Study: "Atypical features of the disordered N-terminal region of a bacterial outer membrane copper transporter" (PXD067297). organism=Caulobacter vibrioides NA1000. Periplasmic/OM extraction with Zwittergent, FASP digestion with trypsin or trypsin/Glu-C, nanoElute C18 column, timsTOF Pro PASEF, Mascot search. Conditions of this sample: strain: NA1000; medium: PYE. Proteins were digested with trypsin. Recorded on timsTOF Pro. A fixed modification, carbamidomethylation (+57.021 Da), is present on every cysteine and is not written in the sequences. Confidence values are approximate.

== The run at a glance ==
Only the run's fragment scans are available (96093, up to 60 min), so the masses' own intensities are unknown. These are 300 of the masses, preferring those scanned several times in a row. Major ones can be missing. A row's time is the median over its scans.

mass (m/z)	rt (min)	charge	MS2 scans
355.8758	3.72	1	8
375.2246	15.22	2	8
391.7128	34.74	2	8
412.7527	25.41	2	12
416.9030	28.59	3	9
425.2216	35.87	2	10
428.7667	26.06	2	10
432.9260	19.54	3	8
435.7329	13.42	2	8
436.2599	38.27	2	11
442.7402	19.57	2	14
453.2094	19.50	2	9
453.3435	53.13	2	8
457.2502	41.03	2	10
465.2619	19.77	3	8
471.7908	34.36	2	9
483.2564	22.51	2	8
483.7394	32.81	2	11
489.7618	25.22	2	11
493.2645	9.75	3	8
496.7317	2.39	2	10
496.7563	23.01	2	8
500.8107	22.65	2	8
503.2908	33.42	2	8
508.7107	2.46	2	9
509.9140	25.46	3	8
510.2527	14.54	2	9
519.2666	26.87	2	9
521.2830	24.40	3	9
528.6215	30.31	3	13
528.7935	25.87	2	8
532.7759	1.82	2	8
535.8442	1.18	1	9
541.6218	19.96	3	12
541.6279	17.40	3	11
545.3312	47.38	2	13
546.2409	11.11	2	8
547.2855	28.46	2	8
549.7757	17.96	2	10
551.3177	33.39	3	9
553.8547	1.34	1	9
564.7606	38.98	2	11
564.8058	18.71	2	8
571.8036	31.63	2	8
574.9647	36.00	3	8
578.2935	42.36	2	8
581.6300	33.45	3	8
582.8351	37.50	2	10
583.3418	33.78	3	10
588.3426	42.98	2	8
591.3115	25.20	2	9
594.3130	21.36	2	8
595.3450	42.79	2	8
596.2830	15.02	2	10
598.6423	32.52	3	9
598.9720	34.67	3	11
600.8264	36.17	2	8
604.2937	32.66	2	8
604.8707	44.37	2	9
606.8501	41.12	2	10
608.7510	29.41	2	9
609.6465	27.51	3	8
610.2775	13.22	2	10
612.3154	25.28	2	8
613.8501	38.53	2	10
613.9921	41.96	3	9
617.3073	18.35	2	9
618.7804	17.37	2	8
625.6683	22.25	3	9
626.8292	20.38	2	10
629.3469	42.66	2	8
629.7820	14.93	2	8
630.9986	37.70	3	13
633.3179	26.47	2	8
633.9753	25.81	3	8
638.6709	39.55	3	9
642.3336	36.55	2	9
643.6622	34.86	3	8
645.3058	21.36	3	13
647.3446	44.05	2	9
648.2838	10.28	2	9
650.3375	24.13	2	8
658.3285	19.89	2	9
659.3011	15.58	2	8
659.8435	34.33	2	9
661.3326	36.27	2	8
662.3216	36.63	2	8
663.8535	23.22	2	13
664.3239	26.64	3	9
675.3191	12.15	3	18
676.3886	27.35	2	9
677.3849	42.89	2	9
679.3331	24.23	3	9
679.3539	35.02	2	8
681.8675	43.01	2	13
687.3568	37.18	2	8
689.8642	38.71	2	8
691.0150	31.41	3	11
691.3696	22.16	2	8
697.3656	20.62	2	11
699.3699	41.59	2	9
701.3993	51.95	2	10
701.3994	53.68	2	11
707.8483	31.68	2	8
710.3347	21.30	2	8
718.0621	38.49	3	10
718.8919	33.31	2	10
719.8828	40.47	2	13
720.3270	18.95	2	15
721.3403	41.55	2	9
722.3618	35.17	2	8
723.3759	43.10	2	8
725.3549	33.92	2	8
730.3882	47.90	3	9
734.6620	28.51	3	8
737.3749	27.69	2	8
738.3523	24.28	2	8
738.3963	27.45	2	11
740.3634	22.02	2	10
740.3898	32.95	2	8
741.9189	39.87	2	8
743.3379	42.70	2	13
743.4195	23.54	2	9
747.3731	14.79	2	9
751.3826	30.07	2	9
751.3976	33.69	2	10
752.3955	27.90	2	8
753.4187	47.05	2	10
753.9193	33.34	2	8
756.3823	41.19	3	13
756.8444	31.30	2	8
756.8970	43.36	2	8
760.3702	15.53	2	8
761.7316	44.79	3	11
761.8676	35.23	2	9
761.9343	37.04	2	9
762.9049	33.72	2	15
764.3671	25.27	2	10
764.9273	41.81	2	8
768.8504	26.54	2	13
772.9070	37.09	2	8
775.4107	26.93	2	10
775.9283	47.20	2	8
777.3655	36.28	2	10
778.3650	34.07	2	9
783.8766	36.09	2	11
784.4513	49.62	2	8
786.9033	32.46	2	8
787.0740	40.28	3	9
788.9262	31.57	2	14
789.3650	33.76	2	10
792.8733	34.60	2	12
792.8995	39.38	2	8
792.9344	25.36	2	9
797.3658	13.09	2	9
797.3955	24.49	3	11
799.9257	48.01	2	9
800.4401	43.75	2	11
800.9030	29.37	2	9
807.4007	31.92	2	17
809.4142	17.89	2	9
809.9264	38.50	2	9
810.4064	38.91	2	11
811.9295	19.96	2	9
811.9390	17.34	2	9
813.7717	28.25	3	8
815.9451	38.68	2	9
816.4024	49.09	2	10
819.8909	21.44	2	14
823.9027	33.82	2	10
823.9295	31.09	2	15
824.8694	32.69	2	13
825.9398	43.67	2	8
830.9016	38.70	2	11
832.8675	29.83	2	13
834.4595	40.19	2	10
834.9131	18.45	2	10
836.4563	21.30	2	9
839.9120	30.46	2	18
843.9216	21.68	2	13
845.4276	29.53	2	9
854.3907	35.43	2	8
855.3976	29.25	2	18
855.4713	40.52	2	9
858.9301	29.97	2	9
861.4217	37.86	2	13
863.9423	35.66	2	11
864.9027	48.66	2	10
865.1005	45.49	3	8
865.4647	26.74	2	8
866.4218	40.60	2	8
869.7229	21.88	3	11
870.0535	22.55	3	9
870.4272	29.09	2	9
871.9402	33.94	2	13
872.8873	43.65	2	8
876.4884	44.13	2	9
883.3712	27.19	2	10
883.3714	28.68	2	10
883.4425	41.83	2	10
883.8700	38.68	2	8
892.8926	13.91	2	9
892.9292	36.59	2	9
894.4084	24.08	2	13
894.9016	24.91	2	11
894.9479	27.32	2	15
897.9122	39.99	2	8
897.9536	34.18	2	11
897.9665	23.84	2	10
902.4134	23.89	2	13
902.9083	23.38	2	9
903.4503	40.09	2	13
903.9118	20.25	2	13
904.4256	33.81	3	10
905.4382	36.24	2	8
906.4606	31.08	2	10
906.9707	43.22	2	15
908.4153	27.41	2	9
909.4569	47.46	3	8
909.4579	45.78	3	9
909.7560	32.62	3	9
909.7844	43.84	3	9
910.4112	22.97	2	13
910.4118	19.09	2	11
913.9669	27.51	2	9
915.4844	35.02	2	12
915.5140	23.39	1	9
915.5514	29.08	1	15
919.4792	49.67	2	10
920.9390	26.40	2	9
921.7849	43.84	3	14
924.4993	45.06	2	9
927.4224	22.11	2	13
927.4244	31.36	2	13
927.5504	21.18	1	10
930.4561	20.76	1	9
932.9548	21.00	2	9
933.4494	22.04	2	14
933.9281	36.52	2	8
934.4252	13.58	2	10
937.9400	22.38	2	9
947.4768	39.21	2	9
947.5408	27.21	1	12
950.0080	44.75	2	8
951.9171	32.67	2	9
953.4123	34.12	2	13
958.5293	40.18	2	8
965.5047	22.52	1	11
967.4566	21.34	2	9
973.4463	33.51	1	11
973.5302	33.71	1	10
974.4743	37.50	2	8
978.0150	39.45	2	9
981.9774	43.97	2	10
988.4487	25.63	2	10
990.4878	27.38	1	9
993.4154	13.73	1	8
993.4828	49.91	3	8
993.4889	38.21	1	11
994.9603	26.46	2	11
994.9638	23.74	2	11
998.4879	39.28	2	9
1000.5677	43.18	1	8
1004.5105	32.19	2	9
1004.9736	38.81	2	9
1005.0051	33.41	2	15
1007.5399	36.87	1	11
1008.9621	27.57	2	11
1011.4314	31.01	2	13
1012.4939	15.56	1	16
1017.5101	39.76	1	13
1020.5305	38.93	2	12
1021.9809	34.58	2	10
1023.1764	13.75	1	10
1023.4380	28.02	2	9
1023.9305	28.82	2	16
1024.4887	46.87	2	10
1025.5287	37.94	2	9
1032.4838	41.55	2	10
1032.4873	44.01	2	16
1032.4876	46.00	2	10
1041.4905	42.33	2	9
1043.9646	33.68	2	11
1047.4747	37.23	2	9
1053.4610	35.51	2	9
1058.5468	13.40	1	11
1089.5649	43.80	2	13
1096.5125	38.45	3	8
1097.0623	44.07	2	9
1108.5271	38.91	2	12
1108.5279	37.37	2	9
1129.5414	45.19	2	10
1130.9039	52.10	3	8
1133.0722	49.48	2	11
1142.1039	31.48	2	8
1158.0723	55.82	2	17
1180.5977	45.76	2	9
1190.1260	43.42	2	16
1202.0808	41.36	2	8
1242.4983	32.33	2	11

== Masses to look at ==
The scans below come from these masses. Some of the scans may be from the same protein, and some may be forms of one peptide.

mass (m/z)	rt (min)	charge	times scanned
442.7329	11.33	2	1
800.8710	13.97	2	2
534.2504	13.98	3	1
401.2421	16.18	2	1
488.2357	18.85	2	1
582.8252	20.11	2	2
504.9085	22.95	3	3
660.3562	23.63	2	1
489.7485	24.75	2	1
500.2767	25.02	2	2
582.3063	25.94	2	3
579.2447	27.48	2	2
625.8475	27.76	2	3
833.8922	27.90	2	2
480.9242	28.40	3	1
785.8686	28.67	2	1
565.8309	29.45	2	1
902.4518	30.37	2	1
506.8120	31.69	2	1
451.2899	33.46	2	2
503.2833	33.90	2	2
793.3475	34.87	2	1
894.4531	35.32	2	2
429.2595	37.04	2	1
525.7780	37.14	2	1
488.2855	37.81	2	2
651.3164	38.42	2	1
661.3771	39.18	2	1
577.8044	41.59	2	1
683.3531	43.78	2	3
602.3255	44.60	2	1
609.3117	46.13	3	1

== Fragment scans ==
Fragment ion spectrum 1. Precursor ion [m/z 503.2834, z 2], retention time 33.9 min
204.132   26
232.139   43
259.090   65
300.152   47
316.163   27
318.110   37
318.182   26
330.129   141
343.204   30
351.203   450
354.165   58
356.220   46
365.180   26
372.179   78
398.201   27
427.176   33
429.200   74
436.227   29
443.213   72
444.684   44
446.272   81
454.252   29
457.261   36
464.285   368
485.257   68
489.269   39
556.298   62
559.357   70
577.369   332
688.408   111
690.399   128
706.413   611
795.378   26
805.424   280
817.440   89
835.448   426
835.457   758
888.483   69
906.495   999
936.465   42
Candidate: VAEEIIFGK
Probability correct: 0.99
Runners-up: none
Protein: ATP-dependent zinc metalloprotease FtsH (ftsH, B8H444)
What each peak is: y2 = 204.13 | int. EE = 259.09 | b3 = 300.15 | int. IFG = 318.18 | int. AEE = 330.13 | y3 = 351.20 | int. EEI-H2O = 354.17 | int. EII = 356.22 | int. EEI = 372.18 | b4 = 429.20 | int. AEEI = 443.21 | y4 = 464.29 | int. EEII = 485.26 | y5 = 577.37 | y6-H2O = 688.41 | y6 = 706.41 | y7-H2O = 817.44 | y7 = 835.46 | y8-H2O = 888.48 | y8 = 906.50
Apparently also in the isolation window: AMDMILTGR (2+), giving y2 = 232.14 | b3 = 318.11 | y4 = 446.27 | y5 = 559.36 | y6 = 690.40 | y7 = 805.42 | y8 = 936.47

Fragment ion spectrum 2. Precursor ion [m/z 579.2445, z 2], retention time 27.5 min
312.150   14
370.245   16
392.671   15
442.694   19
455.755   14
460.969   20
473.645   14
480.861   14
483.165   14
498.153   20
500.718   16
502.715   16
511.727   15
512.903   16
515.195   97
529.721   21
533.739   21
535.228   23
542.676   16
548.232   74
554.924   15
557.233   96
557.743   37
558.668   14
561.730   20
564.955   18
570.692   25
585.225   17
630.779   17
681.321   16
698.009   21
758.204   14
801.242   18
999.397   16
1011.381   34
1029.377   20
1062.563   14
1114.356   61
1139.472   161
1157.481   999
Candidate: unassigned

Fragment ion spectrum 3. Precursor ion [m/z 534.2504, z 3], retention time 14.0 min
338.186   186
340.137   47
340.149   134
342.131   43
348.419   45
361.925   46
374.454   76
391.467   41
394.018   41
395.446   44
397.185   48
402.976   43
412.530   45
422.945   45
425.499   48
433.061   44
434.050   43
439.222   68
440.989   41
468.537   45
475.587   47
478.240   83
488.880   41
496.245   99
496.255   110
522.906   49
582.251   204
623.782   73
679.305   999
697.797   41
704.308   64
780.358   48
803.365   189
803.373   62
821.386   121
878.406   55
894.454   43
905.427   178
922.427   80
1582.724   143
Candidate: VGTHTPNGGTPEDYR
Probability correct: 0.90
Runners-up: none
Protein: CRP-family transcription regulator (CCNA_01478, A0A0H3C6P7)
What each peak is: y2 = 338.19 | int. PED = 342.13 | int. GTHT = 397.19 | b5-H2O = 478.24 | b5 = 496.26 | y4 = 582.25 | b13-NH3^2+ = 623.78 | y5 = 679.31 | y6 = 780.36 | b9-H2O = 803.37 | b9 = 821.39 | b10-NH3 = 905.43 | b10 = 922.43

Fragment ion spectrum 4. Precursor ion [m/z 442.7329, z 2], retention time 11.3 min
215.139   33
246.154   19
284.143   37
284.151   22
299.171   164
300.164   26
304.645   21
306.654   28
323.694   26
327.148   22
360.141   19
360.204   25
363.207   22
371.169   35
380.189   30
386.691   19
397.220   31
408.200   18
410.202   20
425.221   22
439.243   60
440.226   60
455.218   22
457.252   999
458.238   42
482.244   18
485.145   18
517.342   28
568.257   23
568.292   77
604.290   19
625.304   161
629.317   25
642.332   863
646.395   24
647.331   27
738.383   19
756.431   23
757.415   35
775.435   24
Candidate: ELGQPNAR
Probability correct: 0.99
Runners-up: none
Protein: Lipoprotein (CCNA_03168, A0A0H3CE45)
What each peak is: a2 = 215.14 | y2 = 246.15 | int. LGQ = 299.17 | y3 = 360.20 | b4-H2O = 410.20 | y4-H2O = 439.24 | y4-NH3 = 440.23 | y4 = 457.25 | y5-NH3 = 568.29 | y6-NH3 = 625.30 | y6 = 642.33 | y7-NH3 = 738.38

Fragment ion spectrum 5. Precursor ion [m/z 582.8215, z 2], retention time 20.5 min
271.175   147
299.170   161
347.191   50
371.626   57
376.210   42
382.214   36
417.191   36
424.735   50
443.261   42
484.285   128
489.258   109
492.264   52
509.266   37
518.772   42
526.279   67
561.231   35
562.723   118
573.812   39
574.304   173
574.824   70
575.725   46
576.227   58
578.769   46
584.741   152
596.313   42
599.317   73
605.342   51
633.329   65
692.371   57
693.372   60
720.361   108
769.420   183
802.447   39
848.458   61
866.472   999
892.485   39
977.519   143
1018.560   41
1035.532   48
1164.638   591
Candidate: IGQPGLDHLSK
Probability correct: 0.99
Runners-up: none
Protein: TonB-dependent outer membrane receptor (CCNA_02792, A0A0H3CBJ1)
What each peak is: a3 = 271.18 | b3 = 299.17 | y7-H2O^2+ = 376.21 | y8-H2O^2+ = 424.74 | y4 = 484.29 | y9-NH3^2+ = 489.26 | y10^2+ = 526.28 | prec-H2O^2+ = 573.81 | prec-NH3^2+ = 574.30 | y5 = 599.32 | y7 = 769.42 | y8-H2O = 848.46 | y8 = 866.47 | prec = 1164.64

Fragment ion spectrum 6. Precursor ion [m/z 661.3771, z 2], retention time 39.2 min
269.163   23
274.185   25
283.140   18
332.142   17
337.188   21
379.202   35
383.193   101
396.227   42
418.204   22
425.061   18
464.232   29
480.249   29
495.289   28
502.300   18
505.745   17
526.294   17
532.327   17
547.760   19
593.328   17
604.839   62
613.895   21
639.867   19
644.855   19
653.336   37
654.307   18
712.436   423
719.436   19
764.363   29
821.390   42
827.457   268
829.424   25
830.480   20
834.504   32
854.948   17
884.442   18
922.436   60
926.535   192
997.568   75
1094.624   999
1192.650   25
Candidate: INPAVDPLVEVR
Probability correct: 0.99
Runners-up: none
Protein: TonB-dependent outer membrane receptor (CCNA_02792, A0A0H3CBJ1)
What each peak is: y2 = 274.19 | int. NPA = 283.14 | b4-NH3 = 379.20 | int. PAVD = 383.19 | b4 = 396.23 | int. PAVDP = 480.25 | b5 = 495.29 | y4 = 502.30 | int. PAVDPL = 593.33 | y11^2+ = 604.84 | y6 = 712.44 | y7 = 827.46 | y8 = 926.54 | y9 = 997.57 | y10 = 1094.62

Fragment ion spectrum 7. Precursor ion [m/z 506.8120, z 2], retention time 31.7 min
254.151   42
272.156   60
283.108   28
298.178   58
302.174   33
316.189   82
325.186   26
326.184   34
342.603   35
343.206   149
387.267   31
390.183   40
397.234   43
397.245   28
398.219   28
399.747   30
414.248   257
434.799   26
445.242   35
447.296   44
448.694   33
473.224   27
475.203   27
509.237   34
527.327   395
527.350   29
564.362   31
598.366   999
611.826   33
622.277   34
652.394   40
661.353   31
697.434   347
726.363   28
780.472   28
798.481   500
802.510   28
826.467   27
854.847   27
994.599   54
Candidate: TLTVALAPAR
Probability correct: 0.99
Runners-up: none
Protein: TonB-dependent outer membrane receptor (CCNA_02792, A0A0H3CBJ1)
What each peak is: b3-H2O = 298.18 | b3 = 316.19 | y3-NH3 = 326.18 | y3 = 343.21 | b4-H2O = 397.25 | y8^2+ = 399.75 | y4 = 414.25 | y5 = 527.33 | y6 = 598.37 | b7-H2O = 652.39 | y7 = 697.43 | y8-H2O = 780.47 | y8 = 798.48

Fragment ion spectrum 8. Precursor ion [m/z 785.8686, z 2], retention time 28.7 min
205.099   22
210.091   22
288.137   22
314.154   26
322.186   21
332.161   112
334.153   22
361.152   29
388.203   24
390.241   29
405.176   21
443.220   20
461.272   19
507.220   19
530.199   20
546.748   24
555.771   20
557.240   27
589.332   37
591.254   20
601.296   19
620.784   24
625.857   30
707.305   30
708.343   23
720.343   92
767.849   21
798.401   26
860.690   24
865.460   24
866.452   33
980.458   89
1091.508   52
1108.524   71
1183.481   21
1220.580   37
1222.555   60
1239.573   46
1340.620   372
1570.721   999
Candidate: MVTMQDFEQAKDK
Probability correct: 0.99
Runners-up: none
Protein: ATP-dependent zinc metalloprotease FtsH (ftsH, B8H444)
What each peak is: b3-H2O = 314.15 | b3 = 332.16 | int. TMQ = 361.15 | y3 = 390.24 | int. FEQ = 405.18 | y4 = 461.27 | y5 = 589.33 | b5 = 591.25 | y12^2+ = 720.34 | y8 = 980.46 | y9-NH3 = 1091.51 | y9 = 1108.52 | y10-NH3 = 1222.56 | y10 = 1239.57 | y11 = 1340.62 | prec = 1570.72

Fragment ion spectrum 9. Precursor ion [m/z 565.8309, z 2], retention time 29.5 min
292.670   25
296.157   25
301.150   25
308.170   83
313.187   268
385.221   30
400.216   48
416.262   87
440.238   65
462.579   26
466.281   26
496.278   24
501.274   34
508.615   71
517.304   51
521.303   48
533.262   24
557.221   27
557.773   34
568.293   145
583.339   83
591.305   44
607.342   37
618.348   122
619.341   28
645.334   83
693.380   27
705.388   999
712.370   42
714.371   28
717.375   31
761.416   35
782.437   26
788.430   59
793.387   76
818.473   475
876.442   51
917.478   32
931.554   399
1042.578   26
Candidate: AQLISTTGALR
Probability correct: 0.99
Runners-up: none
Protein: TonB-dependent outer membrane receptor (CCNA_02792, A0A0H3CBJ1)
What each peak is: b3-NH3 = 296.16 | b3 = 313.19 | y4 = 416.26 | y9^2+ = 466.28 | b5-NH3 = 496.28 | y5 = 517.30 | y10-H2O^2+ = 521.30 | y6 = 618.35 | y7 = 705.39 | y8 = 818.47 | y9 = 931.55 | y10-NH3 = 1042.58

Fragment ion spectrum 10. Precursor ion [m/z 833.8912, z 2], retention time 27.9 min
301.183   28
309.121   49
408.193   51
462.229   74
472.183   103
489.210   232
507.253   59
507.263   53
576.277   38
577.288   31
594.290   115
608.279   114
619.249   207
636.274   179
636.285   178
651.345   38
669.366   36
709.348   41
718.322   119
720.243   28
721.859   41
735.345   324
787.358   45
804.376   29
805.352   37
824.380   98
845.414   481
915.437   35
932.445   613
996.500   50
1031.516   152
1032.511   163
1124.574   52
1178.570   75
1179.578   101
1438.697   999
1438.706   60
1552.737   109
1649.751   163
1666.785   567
Candidate: NNPYFVSPTGQASER
Probability correct: 0.99
Runners-up: none
Protein: TonB-dependent outer membrane receptor (CCNA_02792, A0A0H3CBJ1)
What each peak is: b3-NH3 = 309.12 | int. PYF = 408.19 | y4 = 462.23 | b4-NH3 = 472.18 | b4 = 489.21 | y10-H2O^2+ = 507.25 | int. PYFV = 507.26 | int. PYFVS = 594.29 | a5 = 608.28 | b5-NH3 = 619.25 | b5 = 636.27 | b6-NH3 = 718.32 | b6 = 735.35 | b7-H2O = 804.38 | b7-NH3 = 805.35 | y8 = 845.41 | y9 = 932.45 | y10 = 1031.52 | y10 13C = 1032.51 | y11 = 1178.57 | y11 13C = 1179.58 | y13 = 1438.70 | y14 = 1552.74 | prec = 1666.79

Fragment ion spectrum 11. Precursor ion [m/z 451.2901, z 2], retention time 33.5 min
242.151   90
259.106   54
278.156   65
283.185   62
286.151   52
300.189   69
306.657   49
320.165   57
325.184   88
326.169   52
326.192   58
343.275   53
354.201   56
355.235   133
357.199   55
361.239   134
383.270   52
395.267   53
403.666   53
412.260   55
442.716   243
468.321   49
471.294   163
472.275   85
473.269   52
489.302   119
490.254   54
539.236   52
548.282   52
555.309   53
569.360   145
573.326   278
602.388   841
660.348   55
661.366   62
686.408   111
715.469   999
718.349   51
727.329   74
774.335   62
Candidate: SVILQLTK
Probability correct: 0.99
Runners-up: none
Protein: TonB-dependent outer membrane receptor (CCNA_02792, A0A0H3CBJ1)
What each peak is: int. LQ = 242.15 | b3 = 300.19 | int. ILQ = 355.24 | y3 = 361.24 | b4-H2O = 395.27 | y4-H2O = 471.29 | y4-NH3 = 472.28 | y4 = 489.30 | y5 = 602.39 | y6 = 715.47

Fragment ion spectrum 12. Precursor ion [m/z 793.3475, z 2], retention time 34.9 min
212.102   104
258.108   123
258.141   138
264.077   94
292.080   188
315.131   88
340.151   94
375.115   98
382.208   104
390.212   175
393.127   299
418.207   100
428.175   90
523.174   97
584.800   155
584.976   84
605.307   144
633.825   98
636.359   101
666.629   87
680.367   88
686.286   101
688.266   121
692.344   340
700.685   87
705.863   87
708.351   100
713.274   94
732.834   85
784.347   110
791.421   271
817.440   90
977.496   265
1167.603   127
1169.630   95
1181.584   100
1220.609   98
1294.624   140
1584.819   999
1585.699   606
Candidate: CMTESWVSDTEIK
Probability correct: 0.99
Runners-up: none
Protein: Lipoprotein (CCNA_03168, A0A0H3CE45)
What each peak is: b2 = 292.08 | b3-H2O = 375.12 | b3 = 393.13 | y5 = 605.31 | y6 = 692.34 | prec-H2O^2+ = 784.35 | y7 = 791.42 | y8 = 977.50 | y11 = 1294.62 | prec = 1585.70

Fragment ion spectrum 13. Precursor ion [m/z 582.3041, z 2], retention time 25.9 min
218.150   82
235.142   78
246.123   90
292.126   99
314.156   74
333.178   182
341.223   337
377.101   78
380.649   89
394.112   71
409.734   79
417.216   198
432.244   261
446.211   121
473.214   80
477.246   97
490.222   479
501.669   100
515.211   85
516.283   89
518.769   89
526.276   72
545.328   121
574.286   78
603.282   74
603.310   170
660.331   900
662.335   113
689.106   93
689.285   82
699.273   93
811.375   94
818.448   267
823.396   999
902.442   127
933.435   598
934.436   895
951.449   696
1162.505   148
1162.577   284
Candidate: LVQYGLDEAR
Probability correct: 0.99
Runners-up: none
Protein: ATP-dependent zinc metalloprotease FtsH (ftsH, B8H444)
What each peak is: b3 = 341.22 | y4 = 490.22 | y5 = 603.31 | y6 = 660.33 | y7 = 823.40 | y8-H2O = 933.44 | y8-NH3 = 934.44 | y8 = 951.45

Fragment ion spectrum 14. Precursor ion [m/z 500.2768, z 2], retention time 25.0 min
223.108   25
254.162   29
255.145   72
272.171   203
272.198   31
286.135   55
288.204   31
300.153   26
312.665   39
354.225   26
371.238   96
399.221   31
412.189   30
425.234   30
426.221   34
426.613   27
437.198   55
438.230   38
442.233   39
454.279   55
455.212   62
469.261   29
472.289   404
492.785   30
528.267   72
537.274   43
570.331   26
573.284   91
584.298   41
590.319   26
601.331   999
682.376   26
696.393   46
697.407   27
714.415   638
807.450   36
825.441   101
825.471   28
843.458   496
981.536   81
Candidate: GVEIETVPR
Probability correct: 0.99
Runners-up: none
Protein: Lipoprotein (CCNA_03168, A0A0H3CE45)
What each peak is: y2-H2O = 254.16 | y2-NH3 = 255.15 | y2 = 272.17 | b3 = 286.14 | y3 = 371.24 | b4 = 399.22 | y4-H2O = 454.28 | y4 = 472.29 | b5 = 528.27 | y5-NH3 = 584.30 | y5 = 601.33 | y6-H2O = 696.39 | y6 = 714.42 | b8 = 825.44 | y7 = 843.46

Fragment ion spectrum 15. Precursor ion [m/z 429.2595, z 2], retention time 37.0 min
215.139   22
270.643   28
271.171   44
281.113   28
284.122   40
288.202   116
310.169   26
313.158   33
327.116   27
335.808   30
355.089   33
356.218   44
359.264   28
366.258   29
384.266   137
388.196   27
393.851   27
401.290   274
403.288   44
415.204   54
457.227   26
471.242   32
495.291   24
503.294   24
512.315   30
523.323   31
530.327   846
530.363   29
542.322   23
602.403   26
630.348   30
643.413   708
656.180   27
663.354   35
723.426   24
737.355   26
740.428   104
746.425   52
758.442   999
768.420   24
Candidate: VDIELLR
Probability correct: 0.99
Runners-up: none
Protein: CRP-family transcription regulator (CCNA_01478, A0A0H3C6P7)
What each peak is: y2-NH3 = 271.17 | y2 = 288.20 | int. IEL = 356.22 | y3-NH3 = 384.27 | y3 = 401.29 | b4 = 457.23 | int. DIEL = 471.24 | y4-H2O = 512.32 | y4 = 530.33 | y5 = 643.41 | y6-H2O = 740.43 | y6 = 758.44

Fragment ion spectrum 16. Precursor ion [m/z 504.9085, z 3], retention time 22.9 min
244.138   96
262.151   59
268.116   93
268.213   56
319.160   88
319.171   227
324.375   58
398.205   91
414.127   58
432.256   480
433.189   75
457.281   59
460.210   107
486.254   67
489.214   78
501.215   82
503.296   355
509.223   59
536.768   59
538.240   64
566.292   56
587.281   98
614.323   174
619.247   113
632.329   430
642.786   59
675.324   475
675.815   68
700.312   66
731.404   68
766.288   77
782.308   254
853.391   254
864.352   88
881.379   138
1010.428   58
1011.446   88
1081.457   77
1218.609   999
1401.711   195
Candidate: YMSRDEVEALGSR
Probability correct: 0.99
Runners-up: none
Protein: CRP-family transcription regulator (CCNA_01478, A0A0H3C6P7)
What each peak is: y2-H2O = 244.14 | y2 = 262.15 | y3 = 319.17 | y4 = 432.26 | y5 = 503.30 | b4 = 538.24 | y10^2+ = 566.29 | y6-H2O = 614.32 | y6 = 632.33 | y12^2+ = 675.32 | y7 = 731.40 | b6 = 782.31 | b7-NH3 = 864.35 | b7 = 881.38 | b8 = 1010.43 | b9 = 1081.46 | y11 = 1218.61

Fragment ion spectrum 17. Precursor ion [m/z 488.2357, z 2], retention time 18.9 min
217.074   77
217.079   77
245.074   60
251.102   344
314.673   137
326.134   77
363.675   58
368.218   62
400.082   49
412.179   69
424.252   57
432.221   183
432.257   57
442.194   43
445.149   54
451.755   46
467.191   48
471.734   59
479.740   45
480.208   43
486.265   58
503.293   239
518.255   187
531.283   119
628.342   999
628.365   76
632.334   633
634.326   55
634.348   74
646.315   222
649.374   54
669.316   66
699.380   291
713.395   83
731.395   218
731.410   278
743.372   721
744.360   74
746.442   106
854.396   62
Compared with scan 16, the neutral mass is about 537.25 Da lighter. Shared peaks include scan 16's y4, y5, y6 and y7.
Candidate: DEVEALGSR
Probability correct: 0.70
Runners-up: none
Protein: CRP-family transcription regulator (CCNA_01478, A0A0H3C6P7), if the peptide is right
What each peak is: a2 = 217.08 | b2 = 245.07 | b3-H2O = 326.13 | y4 = 432.26 | y5-NH3 = 486.27 | y5 = 503.29 | y6 = 632.33 | y7-H2O = 713.40 | y7 = 731.41

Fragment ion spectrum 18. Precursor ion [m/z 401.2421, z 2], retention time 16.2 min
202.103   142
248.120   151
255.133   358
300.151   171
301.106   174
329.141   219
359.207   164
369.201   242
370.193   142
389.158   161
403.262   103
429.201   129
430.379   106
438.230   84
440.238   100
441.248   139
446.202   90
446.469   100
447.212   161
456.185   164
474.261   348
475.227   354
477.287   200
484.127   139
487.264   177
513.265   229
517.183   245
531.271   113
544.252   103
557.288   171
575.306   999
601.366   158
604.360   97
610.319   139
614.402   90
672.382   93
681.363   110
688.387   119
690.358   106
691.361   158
Candidate: unidentified

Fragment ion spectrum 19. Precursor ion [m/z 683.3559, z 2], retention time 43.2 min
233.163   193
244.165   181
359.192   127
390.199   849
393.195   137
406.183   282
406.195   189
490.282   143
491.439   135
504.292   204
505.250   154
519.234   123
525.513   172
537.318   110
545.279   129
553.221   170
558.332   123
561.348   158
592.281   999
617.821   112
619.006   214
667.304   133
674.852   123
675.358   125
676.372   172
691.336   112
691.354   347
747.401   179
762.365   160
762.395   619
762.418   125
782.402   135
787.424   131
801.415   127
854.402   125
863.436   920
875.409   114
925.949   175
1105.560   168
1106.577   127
Candidate: LFELTAVSVACR
Probability correct: 0.90
Runners-up: none
Protein: CRP-family transcription regulator (CCNA_01478, A0A0H3C6P7)
What each peak is: a2 = 233.16 | int. TAVS = 359.19 | b3 = 390.20 | y3 = 406.18 | y4 = 505.25 | y5 = 592.28 | y11-H2O^2+ = 617.82 | prec-NH3^2+ = 674.85 | b6 = 675.36 | y6 = 691.35 | y7 = 762.40 | y8 = 863.44 | y10 = 1105.56

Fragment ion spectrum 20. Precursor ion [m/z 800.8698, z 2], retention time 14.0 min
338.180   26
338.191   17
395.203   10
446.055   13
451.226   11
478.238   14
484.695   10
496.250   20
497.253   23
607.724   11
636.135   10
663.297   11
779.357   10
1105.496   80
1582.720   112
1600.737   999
Candidate: VGTHTPNGGTPEDYR
Probability correct: 0.60
Runners-up: none
Protein: CRP-family transcription regulator (CCNA_01478, A0A0H3C6P7), if the peptide is right
What each peak is: y2 = 338.18 | b4 = 395.20 | b5-H2O = 478.24 | b5 = 496.25 | y12-H2O^2+ = 663.30 | y10 = 1105.50 | prec = 1600.74

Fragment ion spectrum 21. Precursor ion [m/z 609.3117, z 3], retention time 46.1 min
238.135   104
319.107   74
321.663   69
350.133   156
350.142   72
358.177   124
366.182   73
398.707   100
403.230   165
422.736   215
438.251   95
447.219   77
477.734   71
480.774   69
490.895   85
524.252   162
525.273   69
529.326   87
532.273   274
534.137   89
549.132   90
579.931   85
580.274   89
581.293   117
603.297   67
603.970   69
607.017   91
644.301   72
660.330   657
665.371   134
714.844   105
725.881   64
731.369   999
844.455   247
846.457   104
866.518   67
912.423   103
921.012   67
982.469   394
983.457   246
Candidate: SLHVLDMDALAQEVER
Probability correct: 0.90
Runners-up: none
Protein: CRP-family transcription regulator (CCNA_01478, A0A0H3C6P7)
What each peak is: y5-H2O^2+ = 321.66 | y6^2+ = 366.18 | b7^2+ = 398.71 | y3 = 403.23 | y7^2+ = 422.74 | b8-H2O^2+ = 447.22 | y4 = 532.27 | y10^2+ = 581.29 | prec-H2O^3+ = 603.30 | y5 = 660.33 | b6 = 665.37 | y6 = 731.37 | y7 = 844.46 | b9 = 982.47

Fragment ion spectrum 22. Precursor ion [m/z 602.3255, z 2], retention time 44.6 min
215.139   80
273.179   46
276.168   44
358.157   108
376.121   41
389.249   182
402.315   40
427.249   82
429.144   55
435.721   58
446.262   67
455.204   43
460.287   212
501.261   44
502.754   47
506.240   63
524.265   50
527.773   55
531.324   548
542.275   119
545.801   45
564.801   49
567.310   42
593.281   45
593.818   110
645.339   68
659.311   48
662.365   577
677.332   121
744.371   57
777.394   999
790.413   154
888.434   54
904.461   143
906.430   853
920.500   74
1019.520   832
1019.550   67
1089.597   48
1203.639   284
Candidate: ALLEDMAALTR
Probability correct: 0.99
Runners-up: none
Protein: CRP-family transcription regulator (CCNA_01478, A0A0H3C6P7)
What each peak is: int. LT = 215.14 | y2 = 276.17 | int. LED = 358.16 | y3 = 389.25 | b4 = 427.25 | y4 = 460.29 | y9-H2O^2+ = 501.26 | b5-H2O = 524.27 | y5 = 531.32 | b5 = 542.28 | prec-NH3^2+ = 593.82 | y6-NH3 = 645.34 | y6 = 662.37 | b7 = 744.37 | y7 = 777.39 | y8-H2O = 888.43 | y8 = 906.43 | y9 = 1019.52 | prec = 1203.64

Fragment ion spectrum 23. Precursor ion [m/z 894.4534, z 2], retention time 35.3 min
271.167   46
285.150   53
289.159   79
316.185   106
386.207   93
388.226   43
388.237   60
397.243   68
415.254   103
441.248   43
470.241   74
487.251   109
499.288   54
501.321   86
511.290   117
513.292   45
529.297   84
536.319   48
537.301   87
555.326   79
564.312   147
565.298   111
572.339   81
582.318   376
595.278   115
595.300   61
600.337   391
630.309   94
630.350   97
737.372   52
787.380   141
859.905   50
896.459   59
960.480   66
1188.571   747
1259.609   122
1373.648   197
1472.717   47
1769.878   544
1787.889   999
Candidate: TLTVNAPMNSEELVNR
Probability correct: 0.99
Runners-up: none
Protein: ATP-dependent zinc metalloprotease FtsH (ftsH, B8H444)
What each peak is: y2 = 289.16 | b3 = 316.19 | int. TVNA = 386.21 | y3 = 388.23 | b4-H2O = 397.24 | b4 = 415.25 | y4 = 501.32 | b5-H2O = 511.29 | b5 = 529.30 | a6 = 572.34 | b6-H2O = 582.32 | b6 = 600.34 | y11^2+ = 630.31 | y5 = 630.35 | y14^2+ = 787.38 | y8 = 960.48 | y10 = 1188.57 | y11 = 1259.61 | y12 = 1373.65 | y13 = 1472.72 | prec = 1787.89

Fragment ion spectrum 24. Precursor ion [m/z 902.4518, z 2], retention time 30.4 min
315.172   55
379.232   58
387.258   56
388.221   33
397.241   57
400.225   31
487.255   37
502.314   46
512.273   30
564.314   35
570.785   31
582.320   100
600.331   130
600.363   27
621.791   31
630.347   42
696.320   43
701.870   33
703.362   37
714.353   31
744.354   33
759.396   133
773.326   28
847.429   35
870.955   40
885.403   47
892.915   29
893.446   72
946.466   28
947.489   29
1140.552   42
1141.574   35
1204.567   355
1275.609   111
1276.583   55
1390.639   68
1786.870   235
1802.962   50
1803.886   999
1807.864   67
Against scan 23, this peptide measures about 16.00 Da heavier. Shared peaks include that scan's b6, y3 and y5. Moved by the same mass: scan 23's y10 to 1204.57, y11 to 1275.61.
Candidate: TLTVNAPM[+15.9949]NSEELVNR
Probability correct: 0.90
Runners-up: none
Protein: ATP-dependent zinc metalloprotease FtsH (ftsH, B8H444)
What each peak is: y3 = 388.22 | b4-H2O = 397.24 | b5-NH3 = 512.27 | b6-H2O = 582.32 | b6 = 600.33 | y5 = 630.35 | y6 = 759.40 | prec-H2O^2+ = 893.45 | y10-CH4SO = 1140.55 | y10 = 1204.57 | y11 = 1275.61 | prec = 1803.89

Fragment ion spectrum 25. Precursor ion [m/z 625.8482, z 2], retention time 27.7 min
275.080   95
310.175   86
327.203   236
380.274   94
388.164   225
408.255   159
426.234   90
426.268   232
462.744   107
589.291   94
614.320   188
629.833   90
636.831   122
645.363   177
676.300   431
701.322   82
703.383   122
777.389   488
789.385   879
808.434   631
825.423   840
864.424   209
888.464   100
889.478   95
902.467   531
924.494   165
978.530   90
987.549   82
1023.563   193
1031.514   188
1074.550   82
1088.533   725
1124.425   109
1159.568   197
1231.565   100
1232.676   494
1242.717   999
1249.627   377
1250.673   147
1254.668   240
Candidate: QVVVPNPDVAGR
Probability correct: 0.90
Runners-up: none
Protein: ATP-dependent zinc metalloprotease FtsH (ftsH, B8H444)
What each peak is: b3-NH3 = 310.18 | b3 = 327.20 | b4-H2O = 408.26 | b4 = 426.27 | y9^2+ = 462.74 | y6 = 614.32 | y8 = 825.42 | y9 = 924.49 | y10 = 1023.56

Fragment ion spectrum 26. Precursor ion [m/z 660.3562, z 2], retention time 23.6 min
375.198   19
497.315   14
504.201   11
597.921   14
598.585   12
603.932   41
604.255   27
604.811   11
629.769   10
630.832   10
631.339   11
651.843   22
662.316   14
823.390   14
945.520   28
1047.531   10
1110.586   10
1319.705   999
Candidate: RLVQYGLDEAR
Probability correct: 0.60
Runners-up: none
Protein: ATP-dependent zinc metalloprotease FtsH (ftsH, B8H444), if the peptide is right
What each peak is: y3 = 375.20 | b4 = 497.32 | prec-NH3^2+ = 651.84 | y7 = 823.39 | b8 = 945.52 | prec = 1319.71

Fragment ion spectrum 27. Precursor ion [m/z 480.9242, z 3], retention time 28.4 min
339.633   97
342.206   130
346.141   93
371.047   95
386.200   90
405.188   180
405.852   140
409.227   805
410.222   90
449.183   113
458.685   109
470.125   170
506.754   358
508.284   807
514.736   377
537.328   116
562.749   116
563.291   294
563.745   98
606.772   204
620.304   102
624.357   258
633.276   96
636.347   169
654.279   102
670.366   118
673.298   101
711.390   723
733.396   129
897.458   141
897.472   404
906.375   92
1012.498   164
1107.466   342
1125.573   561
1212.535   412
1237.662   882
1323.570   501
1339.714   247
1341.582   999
Candidate: TTLLDWSSKPHR
Probability correct: 0.99
Runners-up: none
Protein: Lipoprotein (CCNA_03168, A0A0H3CE45)
What each peak is: int. LLD = 342.21 | y3 = 409.23 | y8^2+ = 506.75 | y4 = 537.33 | y9^2+ = 563.29 | y5 = 624.36 | y11^2+ = 670.37 | y6 = 711.39 | y7 = 897.47 | y8 = 1012.50 | y9 = 1125.57 | y11 = 1339.71

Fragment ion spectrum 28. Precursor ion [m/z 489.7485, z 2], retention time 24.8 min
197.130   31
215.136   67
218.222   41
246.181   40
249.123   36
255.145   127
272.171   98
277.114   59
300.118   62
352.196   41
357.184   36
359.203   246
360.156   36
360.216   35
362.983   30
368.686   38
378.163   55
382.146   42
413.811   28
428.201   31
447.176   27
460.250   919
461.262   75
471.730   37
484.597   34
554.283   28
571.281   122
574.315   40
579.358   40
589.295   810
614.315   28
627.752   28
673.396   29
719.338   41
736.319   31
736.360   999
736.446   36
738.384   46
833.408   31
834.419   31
Candidate: ELFETSPR
Probability correct: 0.99
Runners-up: none
Protein: CRP-family transcription regulator (CCNA_01478, A0A0H3C6P7)
What each peak is: a2 = 215.14 | y2-NH3 = 255.15 | y2 = 272.17 | y3 = 359.20 | int. FET-H2O = 360.16 | y6^2+ = 368.69 | int. FET = 378.16 | y4 = 460.25 | y5-H2O = 571.28 | y5 = 589.30 | y6-NH3 = 719.34 | y6 = 736.36

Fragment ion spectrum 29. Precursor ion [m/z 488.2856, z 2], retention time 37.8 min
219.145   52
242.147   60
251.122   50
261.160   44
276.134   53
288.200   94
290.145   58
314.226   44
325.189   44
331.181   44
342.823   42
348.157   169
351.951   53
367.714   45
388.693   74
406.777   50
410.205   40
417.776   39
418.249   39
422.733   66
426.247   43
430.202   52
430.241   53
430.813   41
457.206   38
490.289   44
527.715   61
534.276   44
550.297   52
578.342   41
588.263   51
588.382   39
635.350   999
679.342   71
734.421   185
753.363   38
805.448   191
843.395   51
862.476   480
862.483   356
Candidate: IGAVFAELR
Probability correct: 0.99
Runners-up: none
Protein: TonB-dependent outer membrane receptor (CCNA_02792, A0A0H3CBJ1)
What each peak is: b3 = 242.15 | y2 = 288.20 | int. FAE = 348.16 | y6^2+ = 367.71 | y8-H2O^2+ = 422.73 | y5 = 635.35 | y6 = 734.42 | y7 = 805.45 | y8 = 862.48

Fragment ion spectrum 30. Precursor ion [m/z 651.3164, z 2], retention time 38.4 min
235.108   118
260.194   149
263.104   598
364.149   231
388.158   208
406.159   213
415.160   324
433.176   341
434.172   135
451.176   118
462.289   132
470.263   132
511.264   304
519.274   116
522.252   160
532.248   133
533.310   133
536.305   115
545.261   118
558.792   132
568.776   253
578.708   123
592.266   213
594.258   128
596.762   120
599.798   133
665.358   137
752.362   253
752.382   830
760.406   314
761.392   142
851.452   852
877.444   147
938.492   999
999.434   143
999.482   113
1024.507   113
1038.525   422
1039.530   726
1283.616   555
Candidate: FDTSVSEFELK
Probability correct: 0.99
Runners-up: none
Protein: Putative transcription activator protein HfaB (hfaB, P27343)
What each peak is: a2 = 235.11 | y2 = 260.19 | b2 = 263.10 | b3 = 364.15 | int. EFE = 406.16 | b4-H2O = 433.18 | b4 = 451.18 | y9-H2O^2+ = 511.26 | y4-NH3 = 519.27 | b5-H2O = 532.25 | y4 = 536.31 | y10-H2O^2+ = 568.78 | y5 = 665.36 | y6 = 752.38 | y7 = 851.45 | y8 = 938.49 | y9 = 1039.53

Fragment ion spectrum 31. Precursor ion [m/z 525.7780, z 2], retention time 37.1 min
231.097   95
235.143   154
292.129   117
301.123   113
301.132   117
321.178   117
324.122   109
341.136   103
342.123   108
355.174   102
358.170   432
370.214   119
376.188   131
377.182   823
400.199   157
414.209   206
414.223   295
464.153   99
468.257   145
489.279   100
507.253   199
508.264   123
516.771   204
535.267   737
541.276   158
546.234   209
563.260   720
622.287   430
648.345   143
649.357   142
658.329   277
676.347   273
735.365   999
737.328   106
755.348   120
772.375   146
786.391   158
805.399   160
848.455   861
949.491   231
Against scan 27, this peptide measures about 390.21 Da lighter. Moved by the same mass: that scan's y6 to 321.18 (y3 here), y7 to 507.25 (y4 here), y8 to 622.29 (y5 here), y9 to 735.37 (y6 here), y11 to 949.49 (y8 here).
Candidate: TTLLDWSSK
Probability correct: 0.99
Runners-up: none
Protein: Lipoprotein (CCNA_03168, A0A0H3CE45)
What each peak is: y3 = 321.18 | y4 = 507.25 | prec-H2O^2+ = 516.77 | y5 = 622.29 | y6 = 735.37 | y7 = 848.46 | y8 = 949.49

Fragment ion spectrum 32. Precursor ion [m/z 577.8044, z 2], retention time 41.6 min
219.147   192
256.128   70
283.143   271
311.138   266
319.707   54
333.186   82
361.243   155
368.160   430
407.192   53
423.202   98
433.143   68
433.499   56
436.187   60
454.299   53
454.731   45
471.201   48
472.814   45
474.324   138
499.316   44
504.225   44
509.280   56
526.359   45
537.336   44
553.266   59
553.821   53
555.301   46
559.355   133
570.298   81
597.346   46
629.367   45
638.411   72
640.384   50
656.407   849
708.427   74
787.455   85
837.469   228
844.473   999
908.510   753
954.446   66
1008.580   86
Candidate: FYGMPGTILR
Probability correct: 0.90
Runners-up: none
Protein: TonB-dependent outer membrane receptor (CCNA_02792, A0A0H3CBJ1)
What each peak is: int. PGT = 256.13 | a2 = 283.14 | b2 = 311.14 | b3 = 368.16 | y5 = 559.36 | y6 = 656.41 | y8 = 844.47
Apparently also in the isolation window: FVAEAYILTK (2+), giving y3 = 361.24 | y4 = 474.32 | y6 = 708.43 | y7 = 837.47 | y8 = 908.51

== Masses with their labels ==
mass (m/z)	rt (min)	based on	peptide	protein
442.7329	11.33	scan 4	ELGQPNAR	Lipoprotein (A0A0H3CE45)
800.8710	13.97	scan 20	VGTHTPNGGTPEDYR (uncertain)	CRP-family transcription regulator (A0A0H3C6P7), if the peptide is right
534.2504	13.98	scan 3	VGTHTPNGGTPEDYR	CRP-family transcription regulator (A0A0H3C6P7)
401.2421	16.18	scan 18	unknown	-
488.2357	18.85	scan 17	DEVEALGSR (uncertain)	CRP-family transcription regulator (A0A0H3C6P7), if the peptide is right
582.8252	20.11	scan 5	IGQPGLDHLSK	TonB-dependent outer membrane receptor (A0A0H3CBJ1)
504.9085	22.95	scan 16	YMSRDEVEALGSR	CRP-family transcription regulator (A0A0H3C6P7)
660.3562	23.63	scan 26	RLVQYGLDEAR (uncertain)	ftsH, if the peptide is right
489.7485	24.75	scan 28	ELFETSPR	CRP-family transcription regulator (A0A0H3C6P7)
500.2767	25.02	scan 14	GVEIETVPR	Lipoprotein (A0A0H3CE45)
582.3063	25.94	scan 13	LVQYGLDEAR	ftsH
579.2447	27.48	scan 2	unknown	-
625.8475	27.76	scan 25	QVVVPNPDVAGR	ftsH
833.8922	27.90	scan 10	NNPYFVSPTGQASER	TonB-dependent outer membrane receptor (A0A0H3CBJ1)
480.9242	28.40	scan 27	TTLLDWSSKPHR	Lipoprotein (A0A0H3CE45)
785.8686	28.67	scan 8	MVTMQDFEQAKDK	ftsH
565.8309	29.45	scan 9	AQLISTTGALR	TonB-dependent outer membrane receptor (A0A0H3CBJ1)
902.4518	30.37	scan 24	TLTVNAPM[+15.9949]NSEELVNR	ftsH
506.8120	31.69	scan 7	TLTVALAPAR	TonB-dependent outer membrane receptor (A0A0H3CBJ1)
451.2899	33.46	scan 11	SVILQLTK	TonB-dependent outer membrane receptor (A0A0H3CBJ1)
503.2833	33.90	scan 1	VAEEIIFGK	ftsH
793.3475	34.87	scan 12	CMTESWVSDTEIK	Lipoprotein (A0A0H3CE45)
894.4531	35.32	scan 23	TLTVNAPMNSEELVNR	ftsH
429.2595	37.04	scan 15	VDIELLR	CRP-family transcription regulator (A0A0H3C6P7)
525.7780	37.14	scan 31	TTLLDWSSK	Lipoprotein (A0A0H3CE45)
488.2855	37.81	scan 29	IGAVFAELR	TonB-dependent outer membrane receptor (A0A0H3CBJ1)
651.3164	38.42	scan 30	FDTSVSEFELK	hfaB
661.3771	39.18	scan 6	INPAVDPLVEVR	TonB-dependent outer membrane receptor (A0A0H3CBJ1)
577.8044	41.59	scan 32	FYGMPGTILR	TonB-dependent outer membrane receptor (A0A0H3CBJ1)
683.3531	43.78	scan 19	LFELTAVSVACR	CRP-family transcription regulator (A0A0H3C6P7)
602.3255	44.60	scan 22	ALLEDMAALTR	CRP-family transcription regulator (A0A0H3C6P7)
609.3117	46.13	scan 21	SLHVLDMDALAQEVER	CRP-family transcription regulator (A0A0H3C6P7)

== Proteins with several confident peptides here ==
- Scans 1, 8, 13, 23, 24 and 25: 5 peptides of ATP-dependent zinc metalloprotease FtsH (ftsH, B8H444). These scans cover residues 67-82, 315-326, 378-390, 473-481 and 551-560 of its 626 residues. Scan 26 may belong here too.
- Scans 3, 15, 16, 19, 21, 22 and 28: 7 peptides of CRP-family transcription regulator (CCNA_01478, A0A0H3C6P7). These scans cover residues 11-25, 32-44, 130-137, 141-151, 157-175 and 228-243 of its 248 residues. Scans 17 and 20 may belong here too.
- Scans 4, 12, 14, 27 and 31: 5 peptides of Lipoprotein (CCNA_03168, A0A0H3CE45). These scans cover residues 73-80, 145-153, 180-191 and 199-211 of its 283 residues.
- Scans 5, 6, 7, 9, 10, 11, 29 and 32: 8 peptides of TonB-dependent outer membrane receptor (CCNA_02792, A0A0H3CBJ1). These scans cover residues 46-57, 128-138, 376-385, 478-492, 663-671, 775-784, 803-813 and 1019-1026 of its 1028 residues.